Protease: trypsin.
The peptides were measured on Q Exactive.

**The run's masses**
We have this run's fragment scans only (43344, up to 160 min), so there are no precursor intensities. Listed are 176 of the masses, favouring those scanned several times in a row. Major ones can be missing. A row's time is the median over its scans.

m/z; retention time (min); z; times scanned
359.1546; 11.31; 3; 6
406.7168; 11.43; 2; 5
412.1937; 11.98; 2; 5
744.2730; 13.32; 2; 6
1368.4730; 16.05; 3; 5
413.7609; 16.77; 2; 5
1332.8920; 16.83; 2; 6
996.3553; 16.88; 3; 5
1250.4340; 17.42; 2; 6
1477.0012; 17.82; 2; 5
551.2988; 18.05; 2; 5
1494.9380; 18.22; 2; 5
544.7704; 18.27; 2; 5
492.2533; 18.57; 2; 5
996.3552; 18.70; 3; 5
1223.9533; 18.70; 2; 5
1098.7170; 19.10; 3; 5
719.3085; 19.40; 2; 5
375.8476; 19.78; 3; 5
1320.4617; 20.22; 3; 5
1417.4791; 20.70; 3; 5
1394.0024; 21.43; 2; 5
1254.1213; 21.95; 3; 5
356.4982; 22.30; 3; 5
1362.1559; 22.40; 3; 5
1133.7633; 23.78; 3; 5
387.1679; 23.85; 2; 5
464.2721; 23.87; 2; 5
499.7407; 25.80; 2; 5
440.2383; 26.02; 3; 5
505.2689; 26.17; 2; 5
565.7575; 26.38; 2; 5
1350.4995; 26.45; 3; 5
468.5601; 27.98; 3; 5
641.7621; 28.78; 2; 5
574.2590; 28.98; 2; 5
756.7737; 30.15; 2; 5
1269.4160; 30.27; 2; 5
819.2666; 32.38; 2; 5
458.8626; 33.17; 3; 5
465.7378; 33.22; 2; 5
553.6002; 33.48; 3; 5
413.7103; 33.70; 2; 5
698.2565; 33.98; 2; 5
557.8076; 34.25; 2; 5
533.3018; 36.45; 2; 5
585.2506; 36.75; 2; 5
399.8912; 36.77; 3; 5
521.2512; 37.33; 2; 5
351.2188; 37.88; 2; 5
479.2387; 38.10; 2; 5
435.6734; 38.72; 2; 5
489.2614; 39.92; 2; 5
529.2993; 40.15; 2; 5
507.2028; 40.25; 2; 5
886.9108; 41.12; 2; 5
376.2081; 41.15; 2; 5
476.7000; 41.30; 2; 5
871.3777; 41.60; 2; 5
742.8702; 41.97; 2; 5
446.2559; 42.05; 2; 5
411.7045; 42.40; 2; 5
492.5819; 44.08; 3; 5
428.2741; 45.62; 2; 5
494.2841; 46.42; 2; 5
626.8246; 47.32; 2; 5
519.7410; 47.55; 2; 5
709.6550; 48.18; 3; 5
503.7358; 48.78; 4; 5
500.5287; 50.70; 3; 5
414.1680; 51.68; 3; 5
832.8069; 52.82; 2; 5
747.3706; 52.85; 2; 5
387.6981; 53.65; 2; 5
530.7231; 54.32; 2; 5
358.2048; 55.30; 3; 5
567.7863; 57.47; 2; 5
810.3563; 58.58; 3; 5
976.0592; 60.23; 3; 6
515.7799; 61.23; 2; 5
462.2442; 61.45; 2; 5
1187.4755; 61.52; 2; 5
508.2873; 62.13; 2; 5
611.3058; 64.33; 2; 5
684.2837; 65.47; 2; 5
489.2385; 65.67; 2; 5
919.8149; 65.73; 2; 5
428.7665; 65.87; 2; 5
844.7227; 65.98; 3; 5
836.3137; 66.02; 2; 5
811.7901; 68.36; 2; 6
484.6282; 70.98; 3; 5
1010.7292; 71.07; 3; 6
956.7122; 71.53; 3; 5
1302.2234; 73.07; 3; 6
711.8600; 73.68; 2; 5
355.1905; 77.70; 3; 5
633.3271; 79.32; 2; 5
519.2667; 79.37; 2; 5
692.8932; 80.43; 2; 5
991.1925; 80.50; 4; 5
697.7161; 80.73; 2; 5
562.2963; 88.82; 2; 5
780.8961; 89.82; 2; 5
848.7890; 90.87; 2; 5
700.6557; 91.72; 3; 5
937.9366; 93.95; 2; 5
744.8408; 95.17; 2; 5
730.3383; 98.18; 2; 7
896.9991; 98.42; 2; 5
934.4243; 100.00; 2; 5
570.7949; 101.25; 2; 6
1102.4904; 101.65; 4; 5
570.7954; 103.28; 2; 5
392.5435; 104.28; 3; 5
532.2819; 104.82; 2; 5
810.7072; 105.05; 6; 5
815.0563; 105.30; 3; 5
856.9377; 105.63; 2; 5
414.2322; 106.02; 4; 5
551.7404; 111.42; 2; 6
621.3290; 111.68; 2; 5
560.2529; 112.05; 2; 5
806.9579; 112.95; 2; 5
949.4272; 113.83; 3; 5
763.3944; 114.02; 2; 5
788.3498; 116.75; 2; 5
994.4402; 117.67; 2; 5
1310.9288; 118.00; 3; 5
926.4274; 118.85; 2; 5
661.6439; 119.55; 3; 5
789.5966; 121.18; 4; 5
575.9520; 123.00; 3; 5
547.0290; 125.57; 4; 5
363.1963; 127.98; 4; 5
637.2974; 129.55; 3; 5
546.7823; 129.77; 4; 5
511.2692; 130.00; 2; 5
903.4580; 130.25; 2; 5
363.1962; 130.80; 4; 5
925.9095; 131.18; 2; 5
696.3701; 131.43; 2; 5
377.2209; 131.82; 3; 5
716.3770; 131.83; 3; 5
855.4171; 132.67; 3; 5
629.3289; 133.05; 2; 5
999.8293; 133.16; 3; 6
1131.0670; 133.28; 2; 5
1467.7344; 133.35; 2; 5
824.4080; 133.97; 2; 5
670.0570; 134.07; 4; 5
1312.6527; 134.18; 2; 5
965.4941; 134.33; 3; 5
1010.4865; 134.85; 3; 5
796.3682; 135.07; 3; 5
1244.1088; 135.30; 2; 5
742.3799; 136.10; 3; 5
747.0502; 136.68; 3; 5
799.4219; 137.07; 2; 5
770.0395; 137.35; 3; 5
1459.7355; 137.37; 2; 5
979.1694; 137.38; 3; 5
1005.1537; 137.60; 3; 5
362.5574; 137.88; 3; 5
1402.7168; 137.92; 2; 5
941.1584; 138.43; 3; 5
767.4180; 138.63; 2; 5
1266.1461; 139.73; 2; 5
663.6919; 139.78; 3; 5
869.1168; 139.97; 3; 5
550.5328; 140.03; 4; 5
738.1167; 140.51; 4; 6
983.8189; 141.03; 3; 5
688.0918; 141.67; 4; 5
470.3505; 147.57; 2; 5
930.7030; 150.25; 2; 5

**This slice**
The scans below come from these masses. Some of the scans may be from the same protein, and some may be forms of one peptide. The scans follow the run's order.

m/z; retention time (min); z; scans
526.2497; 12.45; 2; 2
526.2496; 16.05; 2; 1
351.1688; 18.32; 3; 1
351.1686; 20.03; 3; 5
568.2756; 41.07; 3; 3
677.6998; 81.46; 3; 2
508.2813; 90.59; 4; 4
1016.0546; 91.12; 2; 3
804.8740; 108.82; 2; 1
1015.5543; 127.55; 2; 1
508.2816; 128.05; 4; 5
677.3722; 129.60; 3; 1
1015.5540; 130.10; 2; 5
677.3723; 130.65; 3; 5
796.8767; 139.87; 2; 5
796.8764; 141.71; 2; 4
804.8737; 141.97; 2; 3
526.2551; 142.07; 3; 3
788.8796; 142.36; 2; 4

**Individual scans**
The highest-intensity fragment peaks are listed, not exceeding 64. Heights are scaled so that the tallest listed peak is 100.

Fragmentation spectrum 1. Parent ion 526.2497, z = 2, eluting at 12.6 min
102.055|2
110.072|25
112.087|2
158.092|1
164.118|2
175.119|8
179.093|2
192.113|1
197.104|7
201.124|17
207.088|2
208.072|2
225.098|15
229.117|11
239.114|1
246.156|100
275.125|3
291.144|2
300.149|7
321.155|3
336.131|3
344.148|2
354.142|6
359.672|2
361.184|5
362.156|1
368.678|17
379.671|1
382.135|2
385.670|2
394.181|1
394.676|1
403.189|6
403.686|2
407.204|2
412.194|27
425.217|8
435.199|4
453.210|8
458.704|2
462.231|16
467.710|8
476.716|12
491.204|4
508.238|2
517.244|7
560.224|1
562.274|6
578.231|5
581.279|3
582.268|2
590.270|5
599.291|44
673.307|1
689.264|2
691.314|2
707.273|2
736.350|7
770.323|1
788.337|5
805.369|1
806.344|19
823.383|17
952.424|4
Rank 1: VESHHTDAR
Conf.: 99%
Other possibilities: none in contention
Assignments: 102.055 is imm(E), 110.072 is imm(H), 112.087 is imm(R-NH3), 158.092 is y(1)-NH3, 175.119 is y(1), 197.104 is int(SH-CO), 201.124 is a(2), 207.088 is int(SH-H2O), 225.098 is int(SH), 229.117 is b(2), 239.114 is int(HT), 246.156 is y(2), 275.125 is int(HH), 291.144 is y(5)-H2O(2+), 300.149 is y(5)(2+), 336.131 is int(ESH-H2O), 344.148 is int(SHH-H2O), 354.142 is int(ESH), 359.672 is y(6)-H2O(2+), 361.184 is y(3), 362.156 is int(SHH), 368.678 is y(6)(2+), 403.189 is y(7)-H2O(2+), 412.194 is y(7)(2+), 425.217 is a(4), 435.199 is b(4)-H2O, 453.210 is b(4), 462.231 is y(4), 467.710 is y(8)-H2O(2+), 476.716 is y(8)(2+), 517.244 is p-H2O(2+), 562.274 is a(5), 581.279 is y(5)-H2O, 582.268 is y(5)-NH3, 590.270 is b(5), 599.291 is y(5), 673.307 is b(6)-H2O, 691.314 is b(6), 736.350 is y(6), 788.337 is b(7)-H2O, 805.369 is y(7)-H2O, 806.344 is b(7), 823.383 is y(7), 952.424 is y(8)

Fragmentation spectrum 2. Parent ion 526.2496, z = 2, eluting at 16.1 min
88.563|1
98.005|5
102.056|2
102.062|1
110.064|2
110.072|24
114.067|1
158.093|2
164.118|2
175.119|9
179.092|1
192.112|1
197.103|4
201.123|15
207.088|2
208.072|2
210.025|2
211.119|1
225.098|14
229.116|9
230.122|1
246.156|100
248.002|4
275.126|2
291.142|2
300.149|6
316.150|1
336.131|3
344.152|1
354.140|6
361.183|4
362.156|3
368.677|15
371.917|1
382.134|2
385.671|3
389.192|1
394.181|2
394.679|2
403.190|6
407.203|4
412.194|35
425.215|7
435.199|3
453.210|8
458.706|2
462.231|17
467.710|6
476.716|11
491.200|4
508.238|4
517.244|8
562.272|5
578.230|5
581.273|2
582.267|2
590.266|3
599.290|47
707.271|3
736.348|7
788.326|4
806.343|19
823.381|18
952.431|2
Same precursor as scan 1, but 3 min later. Shared peaks include scan 1's y(5), y(5)(2+), y(6), y(6)(2+), y(7), y(7)(2+), y(8) and y(8)(2+).
Rank 1: VESHHTDAR
Conf.: 99%
Other possibilities: none in contention
Assignments: 102.056 is imm(E), 110.072 is imm(H), 158.093 is y(1)-NH3, 175.119 is y(1), 197.103 is int(SH-CO), 201.123 is a(2), 207.088 is int(SH-H2O), 225.098 is int(SH), 229.116 is b(2), 230.122 is b(2) iso1, 246.156 is y(2), 275.126 is int(HH), 291.142 is y(5)-H2O(2+), 300.149 is y(5)(2+), 316.150 is b(3), 336.131 is int(ESH-H2O), 344.152 is y(3)-NH3, 354.140 is int(ESH), 361.183 is y(3), 362.156 is int(SHH), 368.677 is y(6)(2+), 403.190 is y(7)-H2O(2+), 412.194 is y(7)(2+), 425.215 is a(4), 435.199 is b(4)-H2O, 453.210 is b(4), 462.231 is y(4), 467.710 is y(8)-H2O(2+), 476.716 is y(8)(2+), 491.200 is int(ESHH), 517.244 is p-H2O(2+), 562.272 is a(5), 581.273 is y(5)-H2O, 582.267 is y(5)-NH3, 590.266 is b(5), 599.290 is y(5), 736.348 is y(6), 788.326 is b(7)-H2O, 806.343 is b(7), 823.381 is y(7), 952.431 is y(8)

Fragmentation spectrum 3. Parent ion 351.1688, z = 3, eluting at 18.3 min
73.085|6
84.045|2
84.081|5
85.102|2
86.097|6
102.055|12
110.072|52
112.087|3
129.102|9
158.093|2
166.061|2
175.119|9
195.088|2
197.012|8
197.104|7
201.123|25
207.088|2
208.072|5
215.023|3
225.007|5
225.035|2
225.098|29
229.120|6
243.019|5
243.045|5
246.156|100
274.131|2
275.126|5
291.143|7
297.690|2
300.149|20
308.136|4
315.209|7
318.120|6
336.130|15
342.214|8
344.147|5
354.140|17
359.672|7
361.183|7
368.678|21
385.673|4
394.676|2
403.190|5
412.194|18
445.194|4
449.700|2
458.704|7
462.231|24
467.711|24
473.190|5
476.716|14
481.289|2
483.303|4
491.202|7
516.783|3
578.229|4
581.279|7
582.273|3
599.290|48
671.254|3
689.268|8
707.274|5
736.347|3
The same neutral mass as scan 2, in a different charge state, but 2 min later. Shared peaks include scan 2's y(3), y(4), y(5), y(5)(2+), y(6), y(6)(2+), y(7)(2+) and y(8)(2+).
Rank 1: VESHHTDAR
Conf.: 99%
Other possibilities: none in contention
Assignments: 84.045 is imm(E-H2O), 102.055 is imm(E), 110.072 is imm(H), 112.087 is imm(R-NH3), 158.093 is y(1)-NH3, 175.119 is y(1), 197.104 is int(SH-CO), 201.123 is a(2), 207.088 is int(SH-H2O), 225.098 is int(SH), 229.120 is b(2), 246.156 is y(2), 275.126 is int(HH), 291.143 is y(5)-H2O(2+), 300.149 is y(5)(2+), 336.130 is int(ESH-H2O), 354.140 is int(ESH), 359.672 is y(6)-H2O(2+), 361.183 is y(3), 368.678 is y(6)(2+), 403.190 is y(7)-H2O(2+), 412.194 is y(7)(2+), 462.231 is y(4), 467.711 is y(8)-H2O(2+), 476.716 is y(8)(2+), 491.202 is int(ESHH), 581.279 is y(5)-H2O, 599.290 is y(5), 736.347 is y(6)

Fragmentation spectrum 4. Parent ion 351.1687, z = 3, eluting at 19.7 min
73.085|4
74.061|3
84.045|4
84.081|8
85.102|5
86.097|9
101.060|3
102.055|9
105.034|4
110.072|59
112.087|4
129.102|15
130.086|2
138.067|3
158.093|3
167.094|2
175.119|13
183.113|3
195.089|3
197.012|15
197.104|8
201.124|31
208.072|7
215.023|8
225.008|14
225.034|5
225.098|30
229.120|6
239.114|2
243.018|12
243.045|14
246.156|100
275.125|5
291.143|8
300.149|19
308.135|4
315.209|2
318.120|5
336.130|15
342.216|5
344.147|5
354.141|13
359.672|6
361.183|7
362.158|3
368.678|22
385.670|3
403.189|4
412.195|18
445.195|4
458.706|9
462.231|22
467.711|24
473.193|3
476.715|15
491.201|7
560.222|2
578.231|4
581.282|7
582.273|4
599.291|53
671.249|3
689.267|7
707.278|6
Same precursor as scan 3. Recurring here: that scan's y(2), y(3), y(4), y(5), y(5)(2+), y(6)(2+), y(7)(2+) and y(8)(2+).
Rank 1: VESHHTDAR
Conf.: 99%
Other possibilities: none in contention
Assignments: 74.061 is imm(T), 84.045 is imm(E-H2O), 102.055 is imm(E), 110.072 is imm(H), 112.087 is imm(R-NH3), 158.093 is y(1)-NH3, 175.119 is y(1), 197.104 is int(SH-CO), 201.124 is a(2), 225.098 is int(SH), 229.120 is b(2), 239.114 is int(HT), 246.156 is y(2), 275.125 is int(HH), 291.143 is y(5)-H2O(2+), 300.149 is y(5)(2+), 336.130 is int(ESH-H2O), 344.147 is int(SHH-H2O), 354.141 is int(ESH), 359.672 is y(6)-H2O(2+), 361.183 is y(3), 362.158 is int(SHH), 368.678 is y(6)(2+), 403.189 is y(7)-H2O(2+), 412.195 is y(7)(2+), 462.231 is y(4), 467.711 is y(8)-H2O(2+), 476.715 is y(8)(2+), 491.201 is int(ESHH), 581.282 is y(5)-H2O, 599.291 is y(5)

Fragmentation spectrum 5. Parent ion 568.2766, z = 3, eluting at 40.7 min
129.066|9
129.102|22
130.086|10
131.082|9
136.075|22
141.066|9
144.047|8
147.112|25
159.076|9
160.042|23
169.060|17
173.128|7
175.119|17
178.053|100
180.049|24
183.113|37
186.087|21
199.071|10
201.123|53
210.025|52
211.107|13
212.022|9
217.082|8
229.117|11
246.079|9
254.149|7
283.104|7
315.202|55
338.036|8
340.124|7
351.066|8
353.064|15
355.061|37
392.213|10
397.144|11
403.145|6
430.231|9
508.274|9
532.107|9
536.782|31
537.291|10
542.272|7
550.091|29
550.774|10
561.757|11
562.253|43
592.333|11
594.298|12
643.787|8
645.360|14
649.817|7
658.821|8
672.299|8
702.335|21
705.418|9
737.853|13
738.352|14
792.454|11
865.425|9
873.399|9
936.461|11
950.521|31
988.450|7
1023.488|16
Rank 1: EVASEDGPSSVSKDPAK
Conf.: 99%
Other possibilities: none in contention
Assignments: 129.102 is y(1)-H2O, 130.086 is y(1)-NH3, 147.112 is y(1), 201.123 is a(2), 211.107 is b(2)-H2O, 229.117 is b(2), 315.202 is y(3), 403.145 is int(ASED), 430.231 is y(4), 508.274 is y(10)(2+), 536.782 is y(11)(2+), 594.298 is y(12)(2+), 645.360 is y(6), 649.817 is y(13)-H2O(2+), 658.821 is y(13)(2+), 702.335 is y(14)(2+), 737.853 is y(15)(2+), 738.352 is y(15)(2+) iso1

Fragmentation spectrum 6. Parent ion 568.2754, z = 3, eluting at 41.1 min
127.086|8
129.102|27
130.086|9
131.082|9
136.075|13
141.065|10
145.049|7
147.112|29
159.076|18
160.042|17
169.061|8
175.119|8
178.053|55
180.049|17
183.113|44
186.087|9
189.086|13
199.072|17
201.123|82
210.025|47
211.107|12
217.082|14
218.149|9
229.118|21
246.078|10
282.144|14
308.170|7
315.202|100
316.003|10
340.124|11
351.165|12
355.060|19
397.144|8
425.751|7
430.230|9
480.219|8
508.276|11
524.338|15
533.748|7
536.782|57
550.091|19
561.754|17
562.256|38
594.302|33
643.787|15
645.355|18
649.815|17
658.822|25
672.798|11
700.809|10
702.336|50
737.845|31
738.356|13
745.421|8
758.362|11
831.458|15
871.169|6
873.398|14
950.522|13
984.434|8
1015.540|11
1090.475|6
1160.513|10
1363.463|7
The same precursor as scan 5 and at about the same time. Recurring here: that scan's y(4), y(6), y(10)(2+), y(11)(2+), y(12)(2+), y(13)(2+), y(14)(2+) and y(15)(2+).
Rank 1: EVASEDGPSSVSKDPAK
Conf.: 99%
Other possibilities: none in contention
Assignments: 129.102 is y(1)-H2O, 130.086 is y(1)-NH3, 131.082 is int(AS-CO), 141.065 is int(AS-H2O), 147.112 is y(1), 159.076 is int(AS), 189.086 is int(SE-CO), 199.072 is int(SE-H2O), 201.123 is a(2), 211.107 is b(2)-H2O, 217.082 is int(SE), 218.149 is y(2), 229.118 is b(2), 282.144 is b(3)-H2O, 315.202 is y(3), 430.230 is y(4), 508.276 is y(10)(2+), 536.782 is y(11)(2+), 594.302 is y(12)(2+), 645.355 is y(6), 649.815 is y(13)-H2O(2+), 658.822 is y(13)(2+), 702.336 is y(14)(2+), 737.845 is y(15)(2+), 831.458 is y(8), 1015.540 is y(10)

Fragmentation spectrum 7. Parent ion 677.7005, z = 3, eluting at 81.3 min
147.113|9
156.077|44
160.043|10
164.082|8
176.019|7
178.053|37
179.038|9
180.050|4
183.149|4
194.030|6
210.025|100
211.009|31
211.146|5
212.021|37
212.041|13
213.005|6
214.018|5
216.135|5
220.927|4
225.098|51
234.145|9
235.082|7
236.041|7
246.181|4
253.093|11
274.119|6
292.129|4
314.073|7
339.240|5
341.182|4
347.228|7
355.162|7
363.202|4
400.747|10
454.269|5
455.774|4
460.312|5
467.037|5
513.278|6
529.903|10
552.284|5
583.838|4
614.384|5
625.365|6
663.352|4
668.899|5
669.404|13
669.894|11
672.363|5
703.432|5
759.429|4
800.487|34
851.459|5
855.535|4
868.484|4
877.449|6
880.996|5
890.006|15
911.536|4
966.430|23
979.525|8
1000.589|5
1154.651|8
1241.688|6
Rank 1: N(+0.98)HPIKAQSPEQPGSVILSK
Conf.: 98%
Other possibilities: none in contention
Assignments: 147.113 is y(1), 216.135 is y(2)-H2O, 225.098 is a(2), 234.145 is y(2), 235.082 is b(2)-H2O, 253.093 is b(2), 339.240 is int(PIK), 341.182 is int(PGSV), 347.228 is y(3), 355.162 is int(PEQ), 400.747 is y(8)(2+), 454.269 is int(PGSVI), 455.774 is y(9)-H2O(2+), 460.312 is y(4), 552.284 is b(10)(2+), 625.365 is int(PIKAQS), 703.432 is y(7), 800.487 is y(8), 877.449 is b(8), 880.996 is y(17)-H2O(2+), 890.006 is y(17)(2+), 1154.651 is y(11), 1241.688 is y(12)

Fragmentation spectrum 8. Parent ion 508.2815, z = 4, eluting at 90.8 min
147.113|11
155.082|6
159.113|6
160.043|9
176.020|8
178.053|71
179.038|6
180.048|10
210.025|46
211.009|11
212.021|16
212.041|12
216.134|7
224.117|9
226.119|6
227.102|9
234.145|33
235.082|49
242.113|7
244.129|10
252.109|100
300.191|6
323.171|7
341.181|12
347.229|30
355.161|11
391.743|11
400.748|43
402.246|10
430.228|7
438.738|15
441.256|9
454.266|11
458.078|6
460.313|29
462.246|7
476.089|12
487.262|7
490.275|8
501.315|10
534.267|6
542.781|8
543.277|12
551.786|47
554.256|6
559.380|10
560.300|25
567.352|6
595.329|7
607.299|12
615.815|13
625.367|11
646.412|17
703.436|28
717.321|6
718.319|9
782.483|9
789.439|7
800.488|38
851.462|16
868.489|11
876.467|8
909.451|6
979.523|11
Against scan 7, the neutral mass is about 0.98 Da lighter. Recurring here: that scan's y(1), y(2), y(3), y(4), y(7), y(8) and y(8)(2+). Shifted by that mass, divided by the ion's charge: scan 7's b(2) to 252.109, b(8) to 876.467, b(10)(2+) to 551.786.
Rank 1: NHPIKAQSPEQPGSVILSK
Conf.: 99%
Other possibilities: none in contention
Assignments: 147.113 is y(1), 155.082 is int(PG), 216.134 is y(2)-H2O, 224.117 is a(2), 226.119 is int(QP), 227.102 is int(PE), 234.145 is y(2), 235.082 is b(2)-NH3, 242.113 is int(PGS), 244.129 is int(GSV), 252.109 is b(2), 300.191 is int(SVI), 341.181 is int(PGSV), 347.229 is y(3), 355.161 is int(PEQ), 391.743 is y(8)-H2O(2+), 400.748 is y(8)(2+), 430.228 is b(8)-NH3(2+), 438.738 is b(8)(2+), 454.266 is int(PGSVI), 460.313 is y(4), 462.246 is b(4), 487.262 is b(9)(2+), 542.781 is b(10)-H2O(2+), 543.277 is b(10)-NH3(2+), 551.786 is b(10)(2+), 559.380 is y(5), 567.352 is int(PGSVIL), 607.299 is b(11)-NH3(2+), 615.815 is b(11)(2+), 625.367 is int(PIKAQS), 646.412 is y(6), 703.436 is y(7), 782.483 is y(8)-H2O, 789.439 is b(7), 800.488 is y(8), 876.467 is b(8)

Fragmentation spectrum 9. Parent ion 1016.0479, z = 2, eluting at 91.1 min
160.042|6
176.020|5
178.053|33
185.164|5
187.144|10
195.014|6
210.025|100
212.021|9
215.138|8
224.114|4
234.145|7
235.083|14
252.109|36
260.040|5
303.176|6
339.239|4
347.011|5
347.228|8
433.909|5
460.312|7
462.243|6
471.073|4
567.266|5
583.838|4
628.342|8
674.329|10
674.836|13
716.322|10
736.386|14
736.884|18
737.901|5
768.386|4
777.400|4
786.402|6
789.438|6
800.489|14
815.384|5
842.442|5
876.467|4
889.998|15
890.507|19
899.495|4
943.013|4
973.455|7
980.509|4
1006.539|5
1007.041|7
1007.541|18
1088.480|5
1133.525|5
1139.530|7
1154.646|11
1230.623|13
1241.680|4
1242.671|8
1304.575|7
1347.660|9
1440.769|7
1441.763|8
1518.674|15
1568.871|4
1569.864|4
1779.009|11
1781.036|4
Rank 1: NHPIKAQSPEQPGSVILSK isolated at M+1
Conf.: 90%
Other possibilities: none in contention
Assignments: 224.114 is a(2), 234.145 is y(2), 235.083 is b(2)-NH3, 252.109 is b(2), 339.239 is int(PIK), 347.228 is y(3), 460.312 is y(4), 462.243 is b(4), 789.438 is b(7), 800.489 is y(8), 842.442 is b(16)(2+), 876.467 is b(8), 889.998 is y(17)(2+), 890.507 is y(17)(2+) iso1, 1006.539 is p-H2O(2+), 1007.041 is p-NH3(2+), 1007.541 is p-NH3(2+) iso1, 1154.646 is y(11), 1230.623 is b(11), 1241.680 is y(12), 1440.769 is y(14), 1441.763 is y(14) iso1, 1568.871 is y(15), 1569.864 is y(15) iso1, 1779.009 is y(17)

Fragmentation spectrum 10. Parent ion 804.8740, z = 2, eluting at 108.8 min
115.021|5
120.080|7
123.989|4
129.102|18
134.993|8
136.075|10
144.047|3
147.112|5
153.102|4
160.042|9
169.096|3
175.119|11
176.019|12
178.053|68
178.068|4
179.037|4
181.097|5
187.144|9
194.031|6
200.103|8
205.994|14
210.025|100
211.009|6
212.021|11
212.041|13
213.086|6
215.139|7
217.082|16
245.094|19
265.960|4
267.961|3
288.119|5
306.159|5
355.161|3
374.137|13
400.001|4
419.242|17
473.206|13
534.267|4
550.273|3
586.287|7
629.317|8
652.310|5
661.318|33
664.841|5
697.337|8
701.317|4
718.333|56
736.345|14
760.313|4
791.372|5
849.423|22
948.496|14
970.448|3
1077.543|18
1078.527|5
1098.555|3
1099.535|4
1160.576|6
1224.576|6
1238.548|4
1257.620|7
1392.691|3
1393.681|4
Rank 1: TDAPM(+15.99)EVIW(+15.99)DIMR
Conf.: 98%
Other possibilities: none in contention
Assignments: 175.119 is y(1), 217.082 is b(2), 288.119 is b(3), 306.159 is y(2), 374.137 is int(PM(+15.99)E), 419.242 is y(3), 473.206 is int(PM(+15.99)EV), 534.267 is y(4), 586.287 is int(PM(+15.99)EVI), 629.317 is y(10)-CH4SO(2+), 652.310 is y(10)-H2O(2+), 661.318 is y(10)(2+), 718.333 is y(5)-H2O, 736.345 is y(5), 760.313 is b(7), 849.423 is y(6), 948.496 is y(7), 1077.543 is y(8), 1160.576 is y(9)-CH4SO, 1224.576 is y(9)

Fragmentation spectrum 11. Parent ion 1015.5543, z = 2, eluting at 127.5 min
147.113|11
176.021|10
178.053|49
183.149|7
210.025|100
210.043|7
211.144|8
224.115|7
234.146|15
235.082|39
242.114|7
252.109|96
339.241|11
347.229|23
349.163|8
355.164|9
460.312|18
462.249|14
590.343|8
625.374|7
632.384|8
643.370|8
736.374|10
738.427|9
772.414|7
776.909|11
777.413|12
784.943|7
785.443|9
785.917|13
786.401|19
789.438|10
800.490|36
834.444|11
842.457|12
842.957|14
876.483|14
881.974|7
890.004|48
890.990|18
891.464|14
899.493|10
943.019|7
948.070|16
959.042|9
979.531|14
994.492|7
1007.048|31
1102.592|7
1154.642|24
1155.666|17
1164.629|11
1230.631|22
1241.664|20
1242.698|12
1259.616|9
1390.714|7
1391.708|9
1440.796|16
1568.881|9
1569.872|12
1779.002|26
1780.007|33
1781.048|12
Same neutral mass as scan 8, at another charge, but 37 min later. Shared peaks include that scan's b(4), b(7), b(8), y(1), y(2), y(3), y(4) and y(8).
Rank 1: NHPIKAQSPEQPGSVILSK
Conf.: 99%
Other possibilities: none in contention
Assignments: 147.113 is y(1), 183.149 is int(PI-CO), 211.144 is int(PI), 224.115 is a(2), 234.146 is y(2), 235.082 is b(2)-NH3, 242.114 is int(PGS), 252.109 is b(2), 339.241 is int(PIK), 347.229 is y(3), 349.163 is b(3), 355.164 is int(PEQ), 460.312 is y(4), 462.249 is b(4), 590.343 is b(5), 643.370 is b(6)-H2O, 736.374 is b(14)(2+), 772.414 is b(7)-NH3, 776.909 is b(15)-H2O(2+), 777.413 is b(15)-H2O(2+) iso1, 784.943 is y(15)(2+), 785.443 is y(15)(2+) iso1, 785.917 is b(15)(2+), 789.438 is b(7), 800.490 is y(8), 842.457 is b(16)(2+), 842.957 is b(16)(2+) iso1, 876.483 is b(8), 890.004 is y(17)(2+), 1007.048 is p-NH3(2+), 1154.642 is y(11), 1230.631 is b(11), 1241.664 is y(12), 1440.796 is y(14), 1568.881 is y(15), 1569.872 is y(15) iso1, 1779.002 is y(17), 1780.007 is y(17) iso1

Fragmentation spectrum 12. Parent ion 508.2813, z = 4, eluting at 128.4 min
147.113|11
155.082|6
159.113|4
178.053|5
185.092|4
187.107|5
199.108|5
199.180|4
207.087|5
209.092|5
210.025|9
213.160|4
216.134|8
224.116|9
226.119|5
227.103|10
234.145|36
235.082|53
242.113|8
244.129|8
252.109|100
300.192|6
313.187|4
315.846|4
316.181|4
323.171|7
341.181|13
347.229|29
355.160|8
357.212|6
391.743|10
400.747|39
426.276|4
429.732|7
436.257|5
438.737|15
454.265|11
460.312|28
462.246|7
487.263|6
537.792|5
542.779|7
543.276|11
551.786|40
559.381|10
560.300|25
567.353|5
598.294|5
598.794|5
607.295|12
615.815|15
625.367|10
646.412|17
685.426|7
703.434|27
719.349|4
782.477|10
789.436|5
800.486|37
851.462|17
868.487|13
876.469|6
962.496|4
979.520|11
Same precursor as scan 8, but 38 min later. The peaks in common include scan 8's y(2), y(3), y(4), y(5), y(6), y(7), y(8) and y(8)(2+).
Rank 1: NHPIKAQSPEQPGSVILSK
Conf.: 99%
Other possibilities: none in contention
Assignments: 147.113 is y(1), 155.082 is int(PG), 159.113 is int(SV-CO), 185.092 is int(SP), 187.107 is int(SV), 199.108 is int(PE-CO), 209.092 is int(PE-H2O), 213.160 is int(VI), 216.134 is y(2)-H2O, 224.116 is a(2), 226.119 is int(QP), 227.103 is int(PE), 234.145 is y(2), 235.082 is b(2)-NH3, 242.113 is int(PGS), 244.129 is int(GSV), 252.109 is b(2), 300.192 is int(SVI), 341.181 is int(PGSV), 347.229 is y(3), 355.160 is int(PEQ), 357.212 is int(GSVI), 391.743 is y(8)-H2O(2+), 400.747 is y(8)(2+), 429.732 is b(8)-H2O(2+), 438.737 is b(8)(2+), 454.265 is int(PGSVI), 460.312 is y(4), 462.246 is b(4), 487.263 is b(9)(2+), 542.779 is b(10)-H2O(2+), 543.276 is b(10)-NH3(2+), 551.786 is b(10)(2+), 559.381 is y(5), 567.353 is int(PGSVIL), 607.295 is b(11)-NH3(2+), 615.815 is b(11)(2+), 625.367 is int(PIKAQS), 646.412 is y(6), 685.426 is y(7)-H2O, 703.434 is y(7), 782.477 is y(8)-H2O, 789.436 is b(7), 800.486 is y(8), 876.469 is b(8)

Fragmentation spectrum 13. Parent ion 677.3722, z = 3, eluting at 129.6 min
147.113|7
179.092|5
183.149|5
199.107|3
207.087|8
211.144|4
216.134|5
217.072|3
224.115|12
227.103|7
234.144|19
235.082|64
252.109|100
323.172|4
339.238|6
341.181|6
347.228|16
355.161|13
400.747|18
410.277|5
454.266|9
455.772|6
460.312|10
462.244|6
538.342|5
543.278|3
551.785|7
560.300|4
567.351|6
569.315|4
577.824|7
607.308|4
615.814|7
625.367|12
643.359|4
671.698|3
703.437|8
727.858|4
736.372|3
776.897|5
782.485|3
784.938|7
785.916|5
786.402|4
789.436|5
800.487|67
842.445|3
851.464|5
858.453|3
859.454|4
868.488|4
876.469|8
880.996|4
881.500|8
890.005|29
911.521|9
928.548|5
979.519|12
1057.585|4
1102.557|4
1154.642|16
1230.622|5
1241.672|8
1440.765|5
Same neutral mass as scan 11, at another charge, but 2 min later. Shared peaks include that scan's y(3), y(4), y(8), y(11), y(12), y(14), y(15)(2+) and y(17)(2+).
Rank 1: NHPIKAQSPEQPGSVILSK
Conf.: 99%
Other possibilities: none in contention
Assignments: 147.113 is y(1), 183.149 is int(PI-CO), 199.107 is int(PE-CO), 211.144 is int(PI), 216.134 is y(2)-H2O, 224.115 is a(2), 227.103 is int(PE), 234.144 is y(2), 235.082 is b(2)-NH3, 252.109 is b(2), 339.238 is int(PIK), 341.181 is int(PGSV), 347.228 is y(3), 355.161 is int(PEQ), 400.747 is y(8)(2+), 410.277 is int(PIKA), 454.266 is int(PGSVI), 455.772 is y(9)-H2O(2+), 460.312 is y(4), 462.244 is b(4), 551.785 is b(10)(2+), 567.351 is int(PGSVIL), 569.315 is y(11)-NH3(2+), 577.824 is y(11)(2+), 615.814 is b(11)(2+), 625.367 is int(PIKAQS), 671.698 is p-NH3(3+), 703.437 is y(7), 727.858 is b(14)-NH3(2+), 736.372 is b(14)(2+), 776.897 is b(15)-H2O(2+), 784.938 is y(15)(2+), 789.436 is b(7), 800.487 is y(8), 842.445 is b(16)(2+), 858.453 is b(8)-H2O, 876.469 is b(8), 880.996 is y(17)-H2O(2+), 881.500 is y(17)-H2O(2+) iso1, 890.005 is y(17)(2+), 911.521 is y(9)-NH3, 928.548 is y(9), 1057.585 is y(10), 1102.557 is b(10), 1154.642 is y(11), 1230.622 is b(11), 1241.672 is y(12), 1440.765 is y(14)

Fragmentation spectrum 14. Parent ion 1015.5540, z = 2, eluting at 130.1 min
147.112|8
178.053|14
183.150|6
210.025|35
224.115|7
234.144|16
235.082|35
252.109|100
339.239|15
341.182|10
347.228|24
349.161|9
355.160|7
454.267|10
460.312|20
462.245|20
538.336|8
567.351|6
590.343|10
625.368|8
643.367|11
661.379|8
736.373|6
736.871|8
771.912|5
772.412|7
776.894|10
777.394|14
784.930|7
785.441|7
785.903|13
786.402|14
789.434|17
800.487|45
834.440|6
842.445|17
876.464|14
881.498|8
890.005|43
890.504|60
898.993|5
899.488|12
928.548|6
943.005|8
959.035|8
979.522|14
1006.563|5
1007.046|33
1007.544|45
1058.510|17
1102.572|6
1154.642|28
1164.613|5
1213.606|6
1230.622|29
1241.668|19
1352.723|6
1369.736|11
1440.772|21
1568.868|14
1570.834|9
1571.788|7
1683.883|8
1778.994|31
Same precursor as scan 11, but 3 min later. Recurring here: scan 11's y(8), y(11), y(12), y(14), y(15), y(15)(2+), y(17) and y(17)(2+).
Rank 1: NHPIKAQSPEQPGSVILSK
Conf.: 99%
Other possibilities: none in contention
Assignments: 147.112 is y(1), 224.115 is a(2), 234.144 is y(2), 235.082 is b(2)-NH3, 252.109 is b(2), 339.239 is int(PIK), 341.182 is int(PGSV), 347.228 is y(3), 349.161 is b(3), 355.160 is int(PEQ), 454.267 is int(PGSVI), 460.312 is y(4), 462.245 is b(4), 538.336 is int(PIKAQ), 567.351 is int(PGSVIL), 590.343 is b(5), 625.368 is int(PIKAQS), 643.367 is b(6)-H2O, 661.379 is b(6), 736.373 is b(14)(2+), 736.871 is b(14)(2+) iso1, 772.412 is b(7)-NH3, 776.894 is b(15)-H2O(2+), 777.394 is b(15)-NH3(2+), 784.930 is y(15)(2+), 785.903 is b(15)(2+), 786.402 is b(15)(2+) iso1, 789.434 is b(7), 800.487 is y(8), 842.445 is b(16)(2+), 876.464 is b(8), 881.498 is y(17)-NH3(2+), 890.005 is y(17)(2+), 890.504 is y(17)(2+) iso1, 898.993 is b(17)(2+), 928.548 is y(9), 1006.563 is p-H2O(2+), 1007.046 is p-NH3(2+), 1007.544 is p-NH3(2+) iso1, 1102.572 is b(10), 1154.642 is y(11), 1213.606 is b(11)-NH3, 1230.622 is b(11), 1241.668 is y(12), 1352.723 is y(13)-NH3, 1369.736 is y(13), 1440.772 is y(14), 1568.868 is y(15), 1683.883 is b(16), 1778.994 is y(17)

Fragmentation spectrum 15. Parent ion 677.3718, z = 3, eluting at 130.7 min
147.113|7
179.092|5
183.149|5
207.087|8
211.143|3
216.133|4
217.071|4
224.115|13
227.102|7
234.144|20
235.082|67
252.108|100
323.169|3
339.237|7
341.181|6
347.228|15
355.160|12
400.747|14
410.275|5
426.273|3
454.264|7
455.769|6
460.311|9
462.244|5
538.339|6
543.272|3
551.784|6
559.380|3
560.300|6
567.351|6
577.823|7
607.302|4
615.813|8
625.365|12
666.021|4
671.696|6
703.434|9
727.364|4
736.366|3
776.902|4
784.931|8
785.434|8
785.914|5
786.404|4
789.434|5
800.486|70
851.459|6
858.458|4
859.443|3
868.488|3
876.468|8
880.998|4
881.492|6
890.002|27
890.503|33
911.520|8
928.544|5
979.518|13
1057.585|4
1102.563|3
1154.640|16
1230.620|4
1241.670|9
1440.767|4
Same neutral mass as scan 14, at another charge. Shared peaks include scan 14's y(4), y(8), y(9), y(11), y(12), y(14), y(15)(2+) and y(17)(2+).
Rank 1: NHPIKAQSPEQPGSVILSK
Conf.: 99%
Other possibilities: none in contention
Assignments: 147.113 is y(1), 183.149 is int(PI-CO), 211.143 is int(PI), 216.133 is y(2)-H2O, 224.115 is a(2), 227.102 is int(PE), 234.144 is y(2), 235.082 is b(2)-NH3, 252.108 is b(2), 339.237 is int(PIK), 341.181 is int(PGSV), 347.228 is y(3), 355.160 is int(PEQ), 400.747 is y(8)(2+), 410.275 is int(PIKA), 454.264 is int(PGSVI), 455.769 is y(9)-H2O(2+), 460.311 is y(4), 462.244 is b(4), 543.272 is b(10)-NH3(2+), 551.784 is b(10)(2+), 559.380 is y(5), 567.351 is int(PGSVIL), 577.823 is y(11)(2+), 607.302 is b(11)-NH3(2+), 615.813 is b(11)(2+), 625.365 is int(PIKAQS), 671.696 is p-NH3(3+), 703.434 is y(7), 727.364 is b(14)-H2O(2+), 736.366 is b(14)(2+), 776.902 is b(15)-H2O(2+), 784.931 is y(15)(2+), 785.434 is y(15)(2+) iso1, 789.434 is b(7), 800.486 is y(8), 858.458 is b(8)-H2O, 859.443 is b(8)-NH3, 876.468 is b(8), 880.998 is y(17)-H2O(2+), 881.492 is y(17)-NH3(2+), 890.002 is y(17)(2+), 890.503 is y(17)(2+) iso1, 911.520 is y(9)-NH3, 928.544 is y(9), 1057.585 is y(10), 1102.563 is b(10), 1154.640 is y(11), 1230.620 is b(11), 1241.670 is y(12), 1440.767 is y(14)

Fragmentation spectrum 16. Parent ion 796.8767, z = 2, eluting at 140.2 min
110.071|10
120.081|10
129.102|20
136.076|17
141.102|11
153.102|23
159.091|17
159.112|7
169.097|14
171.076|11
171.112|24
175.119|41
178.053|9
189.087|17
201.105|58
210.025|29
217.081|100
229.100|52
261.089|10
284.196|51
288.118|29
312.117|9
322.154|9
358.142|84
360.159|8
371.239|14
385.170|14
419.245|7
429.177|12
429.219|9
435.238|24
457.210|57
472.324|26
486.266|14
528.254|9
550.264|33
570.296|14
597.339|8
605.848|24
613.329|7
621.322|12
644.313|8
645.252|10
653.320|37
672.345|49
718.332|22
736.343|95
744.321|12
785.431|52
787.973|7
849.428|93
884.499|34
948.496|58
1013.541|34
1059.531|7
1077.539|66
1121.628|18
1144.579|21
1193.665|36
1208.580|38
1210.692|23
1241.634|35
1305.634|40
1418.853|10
Compared with scan 10, this peptide measures about 15.99 Da lighter. Shared peaks include scan 10's b(2), b(3), y(1), y(5), y(6), y(7) and y(8). Shifted by that mass, divided by the ion's charge: that scan's b(7) to 744.321, y(9) to 1208.580, y(10)(2+) to 653.320.
Rank 1: TDAPMEVIWDIM(+15.99)R
Conf.: 99%
Other possibilities: none in contention
Assignments: 141.102 is int(AP-CO), 159.091 is imm(W), 169.097 is int(AP), 175.119 is y(1), 189.087 is a(2), 201.105 is int(PM-CO), 217.081 is b(2), 229.100 is int(PM), 261.089 is int(ME), 288.118 is b(3), 322.154 is y(2), 358.142 is int(PME), 360.159 is int(MEV), 371.239 is y(3)-CH4SO, 385.170 is b(4), 429.177 is int(APME), 435.238 is y(3), 457.210 is int(PMEV), 486.266 is y(4)-CH4SO, 550.264 is y(4), 570.296 is int(PMEVI), 621.322 is y(10)-CH4SO(2+), 644.313 is y(10)-H2O(2+), 645.252 is b(6), 653.320 is y(10)(2+), 672.345 is y(5)-CH4SO, 718.332 is y(5)-H2O, 736.343 is y(5), 744.321 is b(7), 785.431 is y(6)-CH4SO, 849.428 is y(6), 884.499 is y(7)-CH4SO, 948.496 is y(7), 1013.541 is y(8)-CH4SO, 1059.531 is y(8)-H2O, 1077.539 is y(8), 1144.579 is y(9)-CH4SO, 1208.580 is y(9), 1241.634 is y(10)-CH4SO, 1305.634 is y(10)

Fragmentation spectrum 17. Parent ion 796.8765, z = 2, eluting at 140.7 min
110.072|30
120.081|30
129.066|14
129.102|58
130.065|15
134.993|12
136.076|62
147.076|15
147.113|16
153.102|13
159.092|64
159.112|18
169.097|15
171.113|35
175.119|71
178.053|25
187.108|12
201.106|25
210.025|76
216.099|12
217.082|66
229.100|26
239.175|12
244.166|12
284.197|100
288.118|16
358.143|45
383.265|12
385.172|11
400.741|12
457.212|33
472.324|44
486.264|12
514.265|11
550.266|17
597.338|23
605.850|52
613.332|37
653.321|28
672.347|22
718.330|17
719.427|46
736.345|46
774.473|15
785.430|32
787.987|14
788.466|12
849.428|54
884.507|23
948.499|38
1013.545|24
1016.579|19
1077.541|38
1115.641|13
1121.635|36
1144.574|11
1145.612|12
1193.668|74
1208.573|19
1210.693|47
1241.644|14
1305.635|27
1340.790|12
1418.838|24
The same precursor as scan 16 and at about the same time. Recurring here: that scan's y(4), y(5), y(6), y(7), y(8), y(9), y(10) and y(10)(2+).
Rank 1: TDAPMEVIWDIM(+15.99)R
Conf.: 99%
Other possibilities: none in contention
Assignments: 159.092 is imm(W), 175.119 is y(1), 217.082 is b(2), 288.118 is b(3), 358.143 is int(PME), 385.172 is b(4), 457.212 is int(PMEV), 486.264 is y(4)-CH4SO, 514.265 is int(VIWD), 550.266 is y(4), 653.321 is y(10)(2+), 672.347 is y(5)-CH4SO, 718.330 is y(5)-H2O, 736.345 is y(5), 785.430 is y(6)-CH4SO, 849.428 is y(6), 948.499 is y(7), 1013.545 is y(8)-CH4SO, 1077.541 is y(8), 1208.573 is y(9), 1241.644 is y(10)-CH4SO, 1305.635 is y(10)

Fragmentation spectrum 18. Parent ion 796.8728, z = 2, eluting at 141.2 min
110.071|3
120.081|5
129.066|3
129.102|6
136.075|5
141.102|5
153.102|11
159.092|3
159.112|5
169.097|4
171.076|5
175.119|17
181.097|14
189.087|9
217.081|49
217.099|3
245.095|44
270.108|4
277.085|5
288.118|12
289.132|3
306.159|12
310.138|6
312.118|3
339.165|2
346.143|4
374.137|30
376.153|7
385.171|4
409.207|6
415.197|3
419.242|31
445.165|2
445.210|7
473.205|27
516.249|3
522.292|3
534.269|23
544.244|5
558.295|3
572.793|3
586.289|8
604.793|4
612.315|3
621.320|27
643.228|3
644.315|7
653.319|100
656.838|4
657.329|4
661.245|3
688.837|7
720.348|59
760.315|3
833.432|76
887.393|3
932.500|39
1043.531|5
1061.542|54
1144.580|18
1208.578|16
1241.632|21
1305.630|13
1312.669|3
The same precursor as scan 17. A modification may sit on another residue here, which would move the fragments between the two sites. The peaks in common include that scan's b(2), b(3), b(4), y(1), y(9), y(10) and y(10)(2+).
Rank 1: TDAPM(+15.99)EVIWDIMR
Conf.: 99%
Other possibilities: none in contention
Assignments: 141.102 is int(AP-CO), 159.092 is imm(W), 169.097 is int(AP), 175.119 is y(1), 189.087 is a(2), 217.081 is b(2), 217.099 is int(PM(+15.99)-CO), 245.095 is int(PM(+15.99)), 270.108 is b(3)-H2O, 277.085 is int(M(+15.99)E), 288.118 is b(3), 289.132 is y(2)-NH3, 306.159 is y(2), 374.137 is int(PM(+15.99)E), 376.153 is int(M(+15.99)EV), 385.171 is b(4), 415.197 is int(IWD), 419.242 is y(3), 473.205 is int(PM(+15.99)EV), 534.269 is y(4), 572.793 is y(9)-CH4SO(2+), 586.289 is int(PM(+15.99)EVI), 604.793 is y(9)(2+), 621.320 is y(10)-CH4SO(2+), 644.315 is y(10)-H2O(2+), 653.319 is y(10)(2+), 656.838 is y(11)-CH4SO(2+), 661.245 is b(6), 688.837 is y(11)(2+), 720.348 is y(5), 760.315 is b(7), 833.432 is y(6), 932.500 is y(7), 1043.531 is y(8)-H2O, 1061.542 is y(8), 1144.580 is y(9)-CH4SO, 1208.578 is y(9), 1241.632 is y(10)-CH4SO, 1305.630 is y(10), 1312.669 is y(11)-CH4SO

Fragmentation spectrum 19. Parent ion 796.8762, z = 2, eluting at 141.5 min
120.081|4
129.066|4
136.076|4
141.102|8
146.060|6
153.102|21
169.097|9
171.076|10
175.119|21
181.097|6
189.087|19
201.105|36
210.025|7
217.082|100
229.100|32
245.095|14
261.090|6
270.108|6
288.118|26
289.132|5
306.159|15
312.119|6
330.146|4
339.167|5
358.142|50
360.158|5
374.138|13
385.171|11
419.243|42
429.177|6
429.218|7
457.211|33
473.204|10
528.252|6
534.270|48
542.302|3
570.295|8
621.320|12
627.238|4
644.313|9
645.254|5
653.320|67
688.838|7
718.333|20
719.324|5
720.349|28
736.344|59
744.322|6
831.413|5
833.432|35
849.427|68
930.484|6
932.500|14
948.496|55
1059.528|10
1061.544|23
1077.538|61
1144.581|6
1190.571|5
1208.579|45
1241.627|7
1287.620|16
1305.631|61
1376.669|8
The same precursor as scan 17. A modification may sit on another residue here, which would move the fragments between the two sites. Shared peaks include scan 17's y(1), y(5), y(6), y(7), y(8), y(9), y(10) and y(10)(2+).
Rank 1: TDAPMEVIW(+15.99)DIMR
Conf.: 99%
Other possibilities: none in contention
Assignments: 141.102 is int(AP-CO), 169.097 is int(AP), 175.119 is y(1), 189.087 is a(2), 201.105 is int(PM-CO), 217.082 is b(2), 229.100 is int(PM), 261.090 is int(ME), 270.108 is b(3)-H2O, 288.118 is b(3), 289.132 is y(2)-NH3, 306.159 is y(2), 358.142 is int(PME), 360.158 is int(MEV), 385.171 is b(4), 419.243 is y(3), 429.177 is int(APME), 457.211 is int(PMEV), 534.270 is y(4), 570.295 is int(PMEVI), 627.238 is b(6)-H2O, 644.313 is y(10)-H2O(2+), 645.254 is b(6), 653.320 is y(10)(2+), 688.838 is y(11)(2+), 718.333 is y(5)-H2O, 719.324 is y(5)-NH3, 736.344 is y(5), 744.322 is b(7), 831.413 is y(6)-H2O, 849.427 is y(6), 930.484 is y(7)-H2O, 948.496 is y(7), 1059.528 is y(8)-H2O, 1077.538 is y(8), 1190.571 is y(9)-H2O, 1208.579 is y(9), 1287.620 is y(10)-H2O, 1305.631 is y(10), 1376.669 is y(11)

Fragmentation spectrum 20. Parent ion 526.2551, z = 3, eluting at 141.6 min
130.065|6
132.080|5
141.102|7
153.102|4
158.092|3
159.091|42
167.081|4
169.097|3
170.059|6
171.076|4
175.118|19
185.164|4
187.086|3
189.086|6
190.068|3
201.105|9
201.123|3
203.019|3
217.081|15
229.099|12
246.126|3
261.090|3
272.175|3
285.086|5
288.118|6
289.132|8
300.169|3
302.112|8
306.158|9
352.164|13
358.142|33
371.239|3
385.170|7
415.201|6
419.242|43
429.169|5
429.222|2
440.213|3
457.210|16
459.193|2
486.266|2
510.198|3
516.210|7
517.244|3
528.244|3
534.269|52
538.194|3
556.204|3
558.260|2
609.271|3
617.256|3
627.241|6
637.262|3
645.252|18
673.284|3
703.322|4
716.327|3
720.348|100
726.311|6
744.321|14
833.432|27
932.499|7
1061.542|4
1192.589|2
Relative to scan 18, the neutral mass is about 15.99 Da lighter. Recurring here: scan 18's y(1), y(2), y(3), y(4), y(5), y(6), y(7) and y(8). Moved by the same mass: scan 18's b(6) to 645.252, b(7) to 744.321, y(9) to 1192.589.
Rank 1: TDAPMEVIWDIMR
Conf.: 99%
Other possibilities: none in contention
Assignments: 141.102 is int(AP-CO), 158.092 is y(1)-NH3, 159.091 is imm(W), 169.097 is int(AP), 175.118 is y(1), 189.086 is a(2), 201.105 is int(PM-CO), 217.081 is b(2), 229.099 is int(PM), 261.090 is int(ME), 272.175 is int(IW-CO), 288.118 is b(3), 289.132 is y(2)-NH3, 300.169 is int(IW), 302.112 is int(WD), 306.158 is y(2), 352.164 is y(5)-NH3(2+), 358.142 is int(PME), 385.170 is b(4), 419.242 is y(3), 457.210 is int(PMEV), 516.210 is b(5), 517.244 is y(4)-NH3, 534.269 is y(4), 617.256 is a(6), 627.241 is b(6)-H2O, 645.252 is b(6), 703.322 is y(5)-NH3, 716.327 is a(7), 720.348 is y(5), 726.311 is b(7)-H2O, 744.321 is b(7), 833.432 is y(6), 932.499 is y(7), 1061.542 is y(8), 1192.589 is y(9)

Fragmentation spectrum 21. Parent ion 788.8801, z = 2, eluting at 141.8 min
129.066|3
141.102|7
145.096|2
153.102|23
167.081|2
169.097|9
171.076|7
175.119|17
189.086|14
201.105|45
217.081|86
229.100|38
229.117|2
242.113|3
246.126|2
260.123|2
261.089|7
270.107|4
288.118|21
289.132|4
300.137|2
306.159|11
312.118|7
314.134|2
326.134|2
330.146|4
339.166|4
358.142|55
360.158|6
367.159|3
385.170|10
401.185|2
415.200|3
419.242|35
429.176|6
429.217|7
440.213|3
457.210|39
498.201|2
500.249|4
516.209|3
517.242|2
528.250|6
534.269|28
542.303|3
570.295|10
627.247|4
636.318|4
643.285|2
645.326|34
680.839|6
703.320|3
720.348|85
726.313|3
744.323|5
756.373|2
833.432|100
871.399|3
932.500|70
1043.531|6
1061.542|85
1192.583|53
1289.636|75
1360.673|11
The same neutral mass as scan 20, at another charge and at about the same time. Shared peaks include scan 20's y(2), y(3), y(4), y(5), y(6), y(7), y(8) and y(9).
Rank 1: TDAPMEVIWDIMR
Conf.: 99%
Other possibilities: none in contention
Assignments: 141.102 is int(AP-CO), 169.097 is int(AP), 175.119 is y(1), 189.086 is a(2), 201.105 is int(PM-CO), 217.081 is b(2), 229.100 is int(PM), 229.117 is int(EV), 260.123 is a(3), 261.089 is int(ME), 270.107 is b(3)-H2O, 288.118 is b(3), 289.132 is y(2)-NH3, 300.137 is int(APM), 306.159 is y(2), 358.142 is int(PME), 360.158 is int(MEV), 367.159 is b(4)-H2O, 385.170 is b(4), 419.242 is y(3), 429.176 is int(APME), 457.210 is int(PMEV), 498.201 is b(5)-H2O, 516.209 is b(5), 517.242 is y(4)-NH3, 534.269 is y(4), 570.295 is int(PMEVI), 627.247 is b(6)-H2O, 636.318 is y(10)-H2O(2+), 645.326 is y(10)(2+), 680.839 is y(11)(2+), 703.320 is y(5)-NH3, 720.348 is y(5), 726.313 is b(7)-H2O, 744.323 is b(7), 756.373 is int(PMEVIW), 833.432 is y(6), 932.500 is y(7), 1043.531 is y(8)-H2O, 1061.542 is y(8), 1192.583 is y(9), 1289.636 is y(10), 1360.673 is y(11)

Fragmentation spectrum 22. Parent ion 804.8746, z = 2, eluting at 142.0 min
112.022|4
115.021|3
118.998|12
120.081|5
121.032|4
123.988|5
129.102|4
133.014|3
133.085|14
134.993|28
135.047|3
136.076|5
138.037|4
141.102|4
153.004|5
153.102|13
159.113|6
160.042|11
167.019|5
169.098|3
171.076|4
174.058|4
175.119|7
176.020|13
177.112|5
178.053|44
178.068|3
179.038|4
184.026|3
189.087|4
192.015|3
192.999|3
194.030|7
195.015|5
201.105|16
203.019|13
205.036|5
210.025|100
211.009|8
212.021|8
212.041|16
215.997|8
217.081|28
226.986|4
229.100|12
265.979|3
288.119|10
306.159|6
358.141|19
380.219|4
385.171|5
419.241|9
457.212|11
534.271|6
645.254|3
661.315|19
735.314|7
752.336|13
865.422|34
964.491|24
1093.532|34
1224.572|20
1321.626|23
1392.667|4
The same precursor as scan 10, but 33 min later. A modification may sit on another residue here, which would move the fragments between the two sites. Recurring here: that scan's b(2), b(3), y(1), y(9) and y(10)(2+).
Rank 1: TDAPMEVIW(+15.99)DIM(+15.99)R
Conf.: 95%
Other possibilities: none in contention
Assignments: 175.119 is y(1), 189.087 is a(2), 217.081 is b(2), 288.119 is b(3), 358.141 is int(PME), 385.171 is b(4), 457.212 is int(PMEV), 645.254 is b(6), 661.315 is y(10)(2+), 735.314 is y(5)-NH3, 752.336 is y(5), 865.422 is y(6), 964.491 is y(7), 1093.532 is y(8), 1224.572 is y(9), 1321.626 is y(10), 1392.667 is y(11)

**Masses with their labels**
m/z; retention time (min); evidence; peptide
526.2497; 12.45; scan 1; VESHHTDAR
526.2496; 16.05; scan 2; VESHHTDAR
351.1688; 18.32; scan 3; VESHHTDAR
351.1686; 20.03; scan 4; VESHHTDAR
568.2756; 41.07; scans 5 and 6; EVASEDGPSSVSKDPAK
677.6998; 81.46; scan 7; N(+0.98)HPIKAQSPEQPGSVILSK
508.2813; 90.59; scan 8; NHPIKAQSPEQPGSVILSK
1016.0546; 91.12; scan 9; NHPIKAQSPEQPGSVILSK isolated at M+1
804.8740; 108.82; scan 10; TDAPM(+15.99)EVIW(+15.99)DIMR
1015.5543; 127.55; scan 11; NHPIKAQSPEQPGSVILSK
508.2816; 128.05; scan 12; NHPIKAQSPEQPGSVILSK
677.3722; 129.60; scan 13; NHPIKAQSPEQPGSVILSK
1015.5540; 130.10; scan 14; NHPIKAQSPEQPGSVILSK
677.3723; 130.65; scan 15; NHPIKAQSPEQPGSVILSK
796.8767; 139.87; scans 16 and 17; TDAPMEVIWDIM(+15.99)R
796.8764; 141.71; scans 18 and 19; TDAPM(+15.99)EVIWDIMR
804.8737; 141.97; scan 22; TDAPMEVIW(+15.99)DIM(+15.99)R
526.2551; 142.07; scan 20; TDAPMEVIWDIMR
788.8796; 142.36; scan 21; TDAPMEVIWDIMR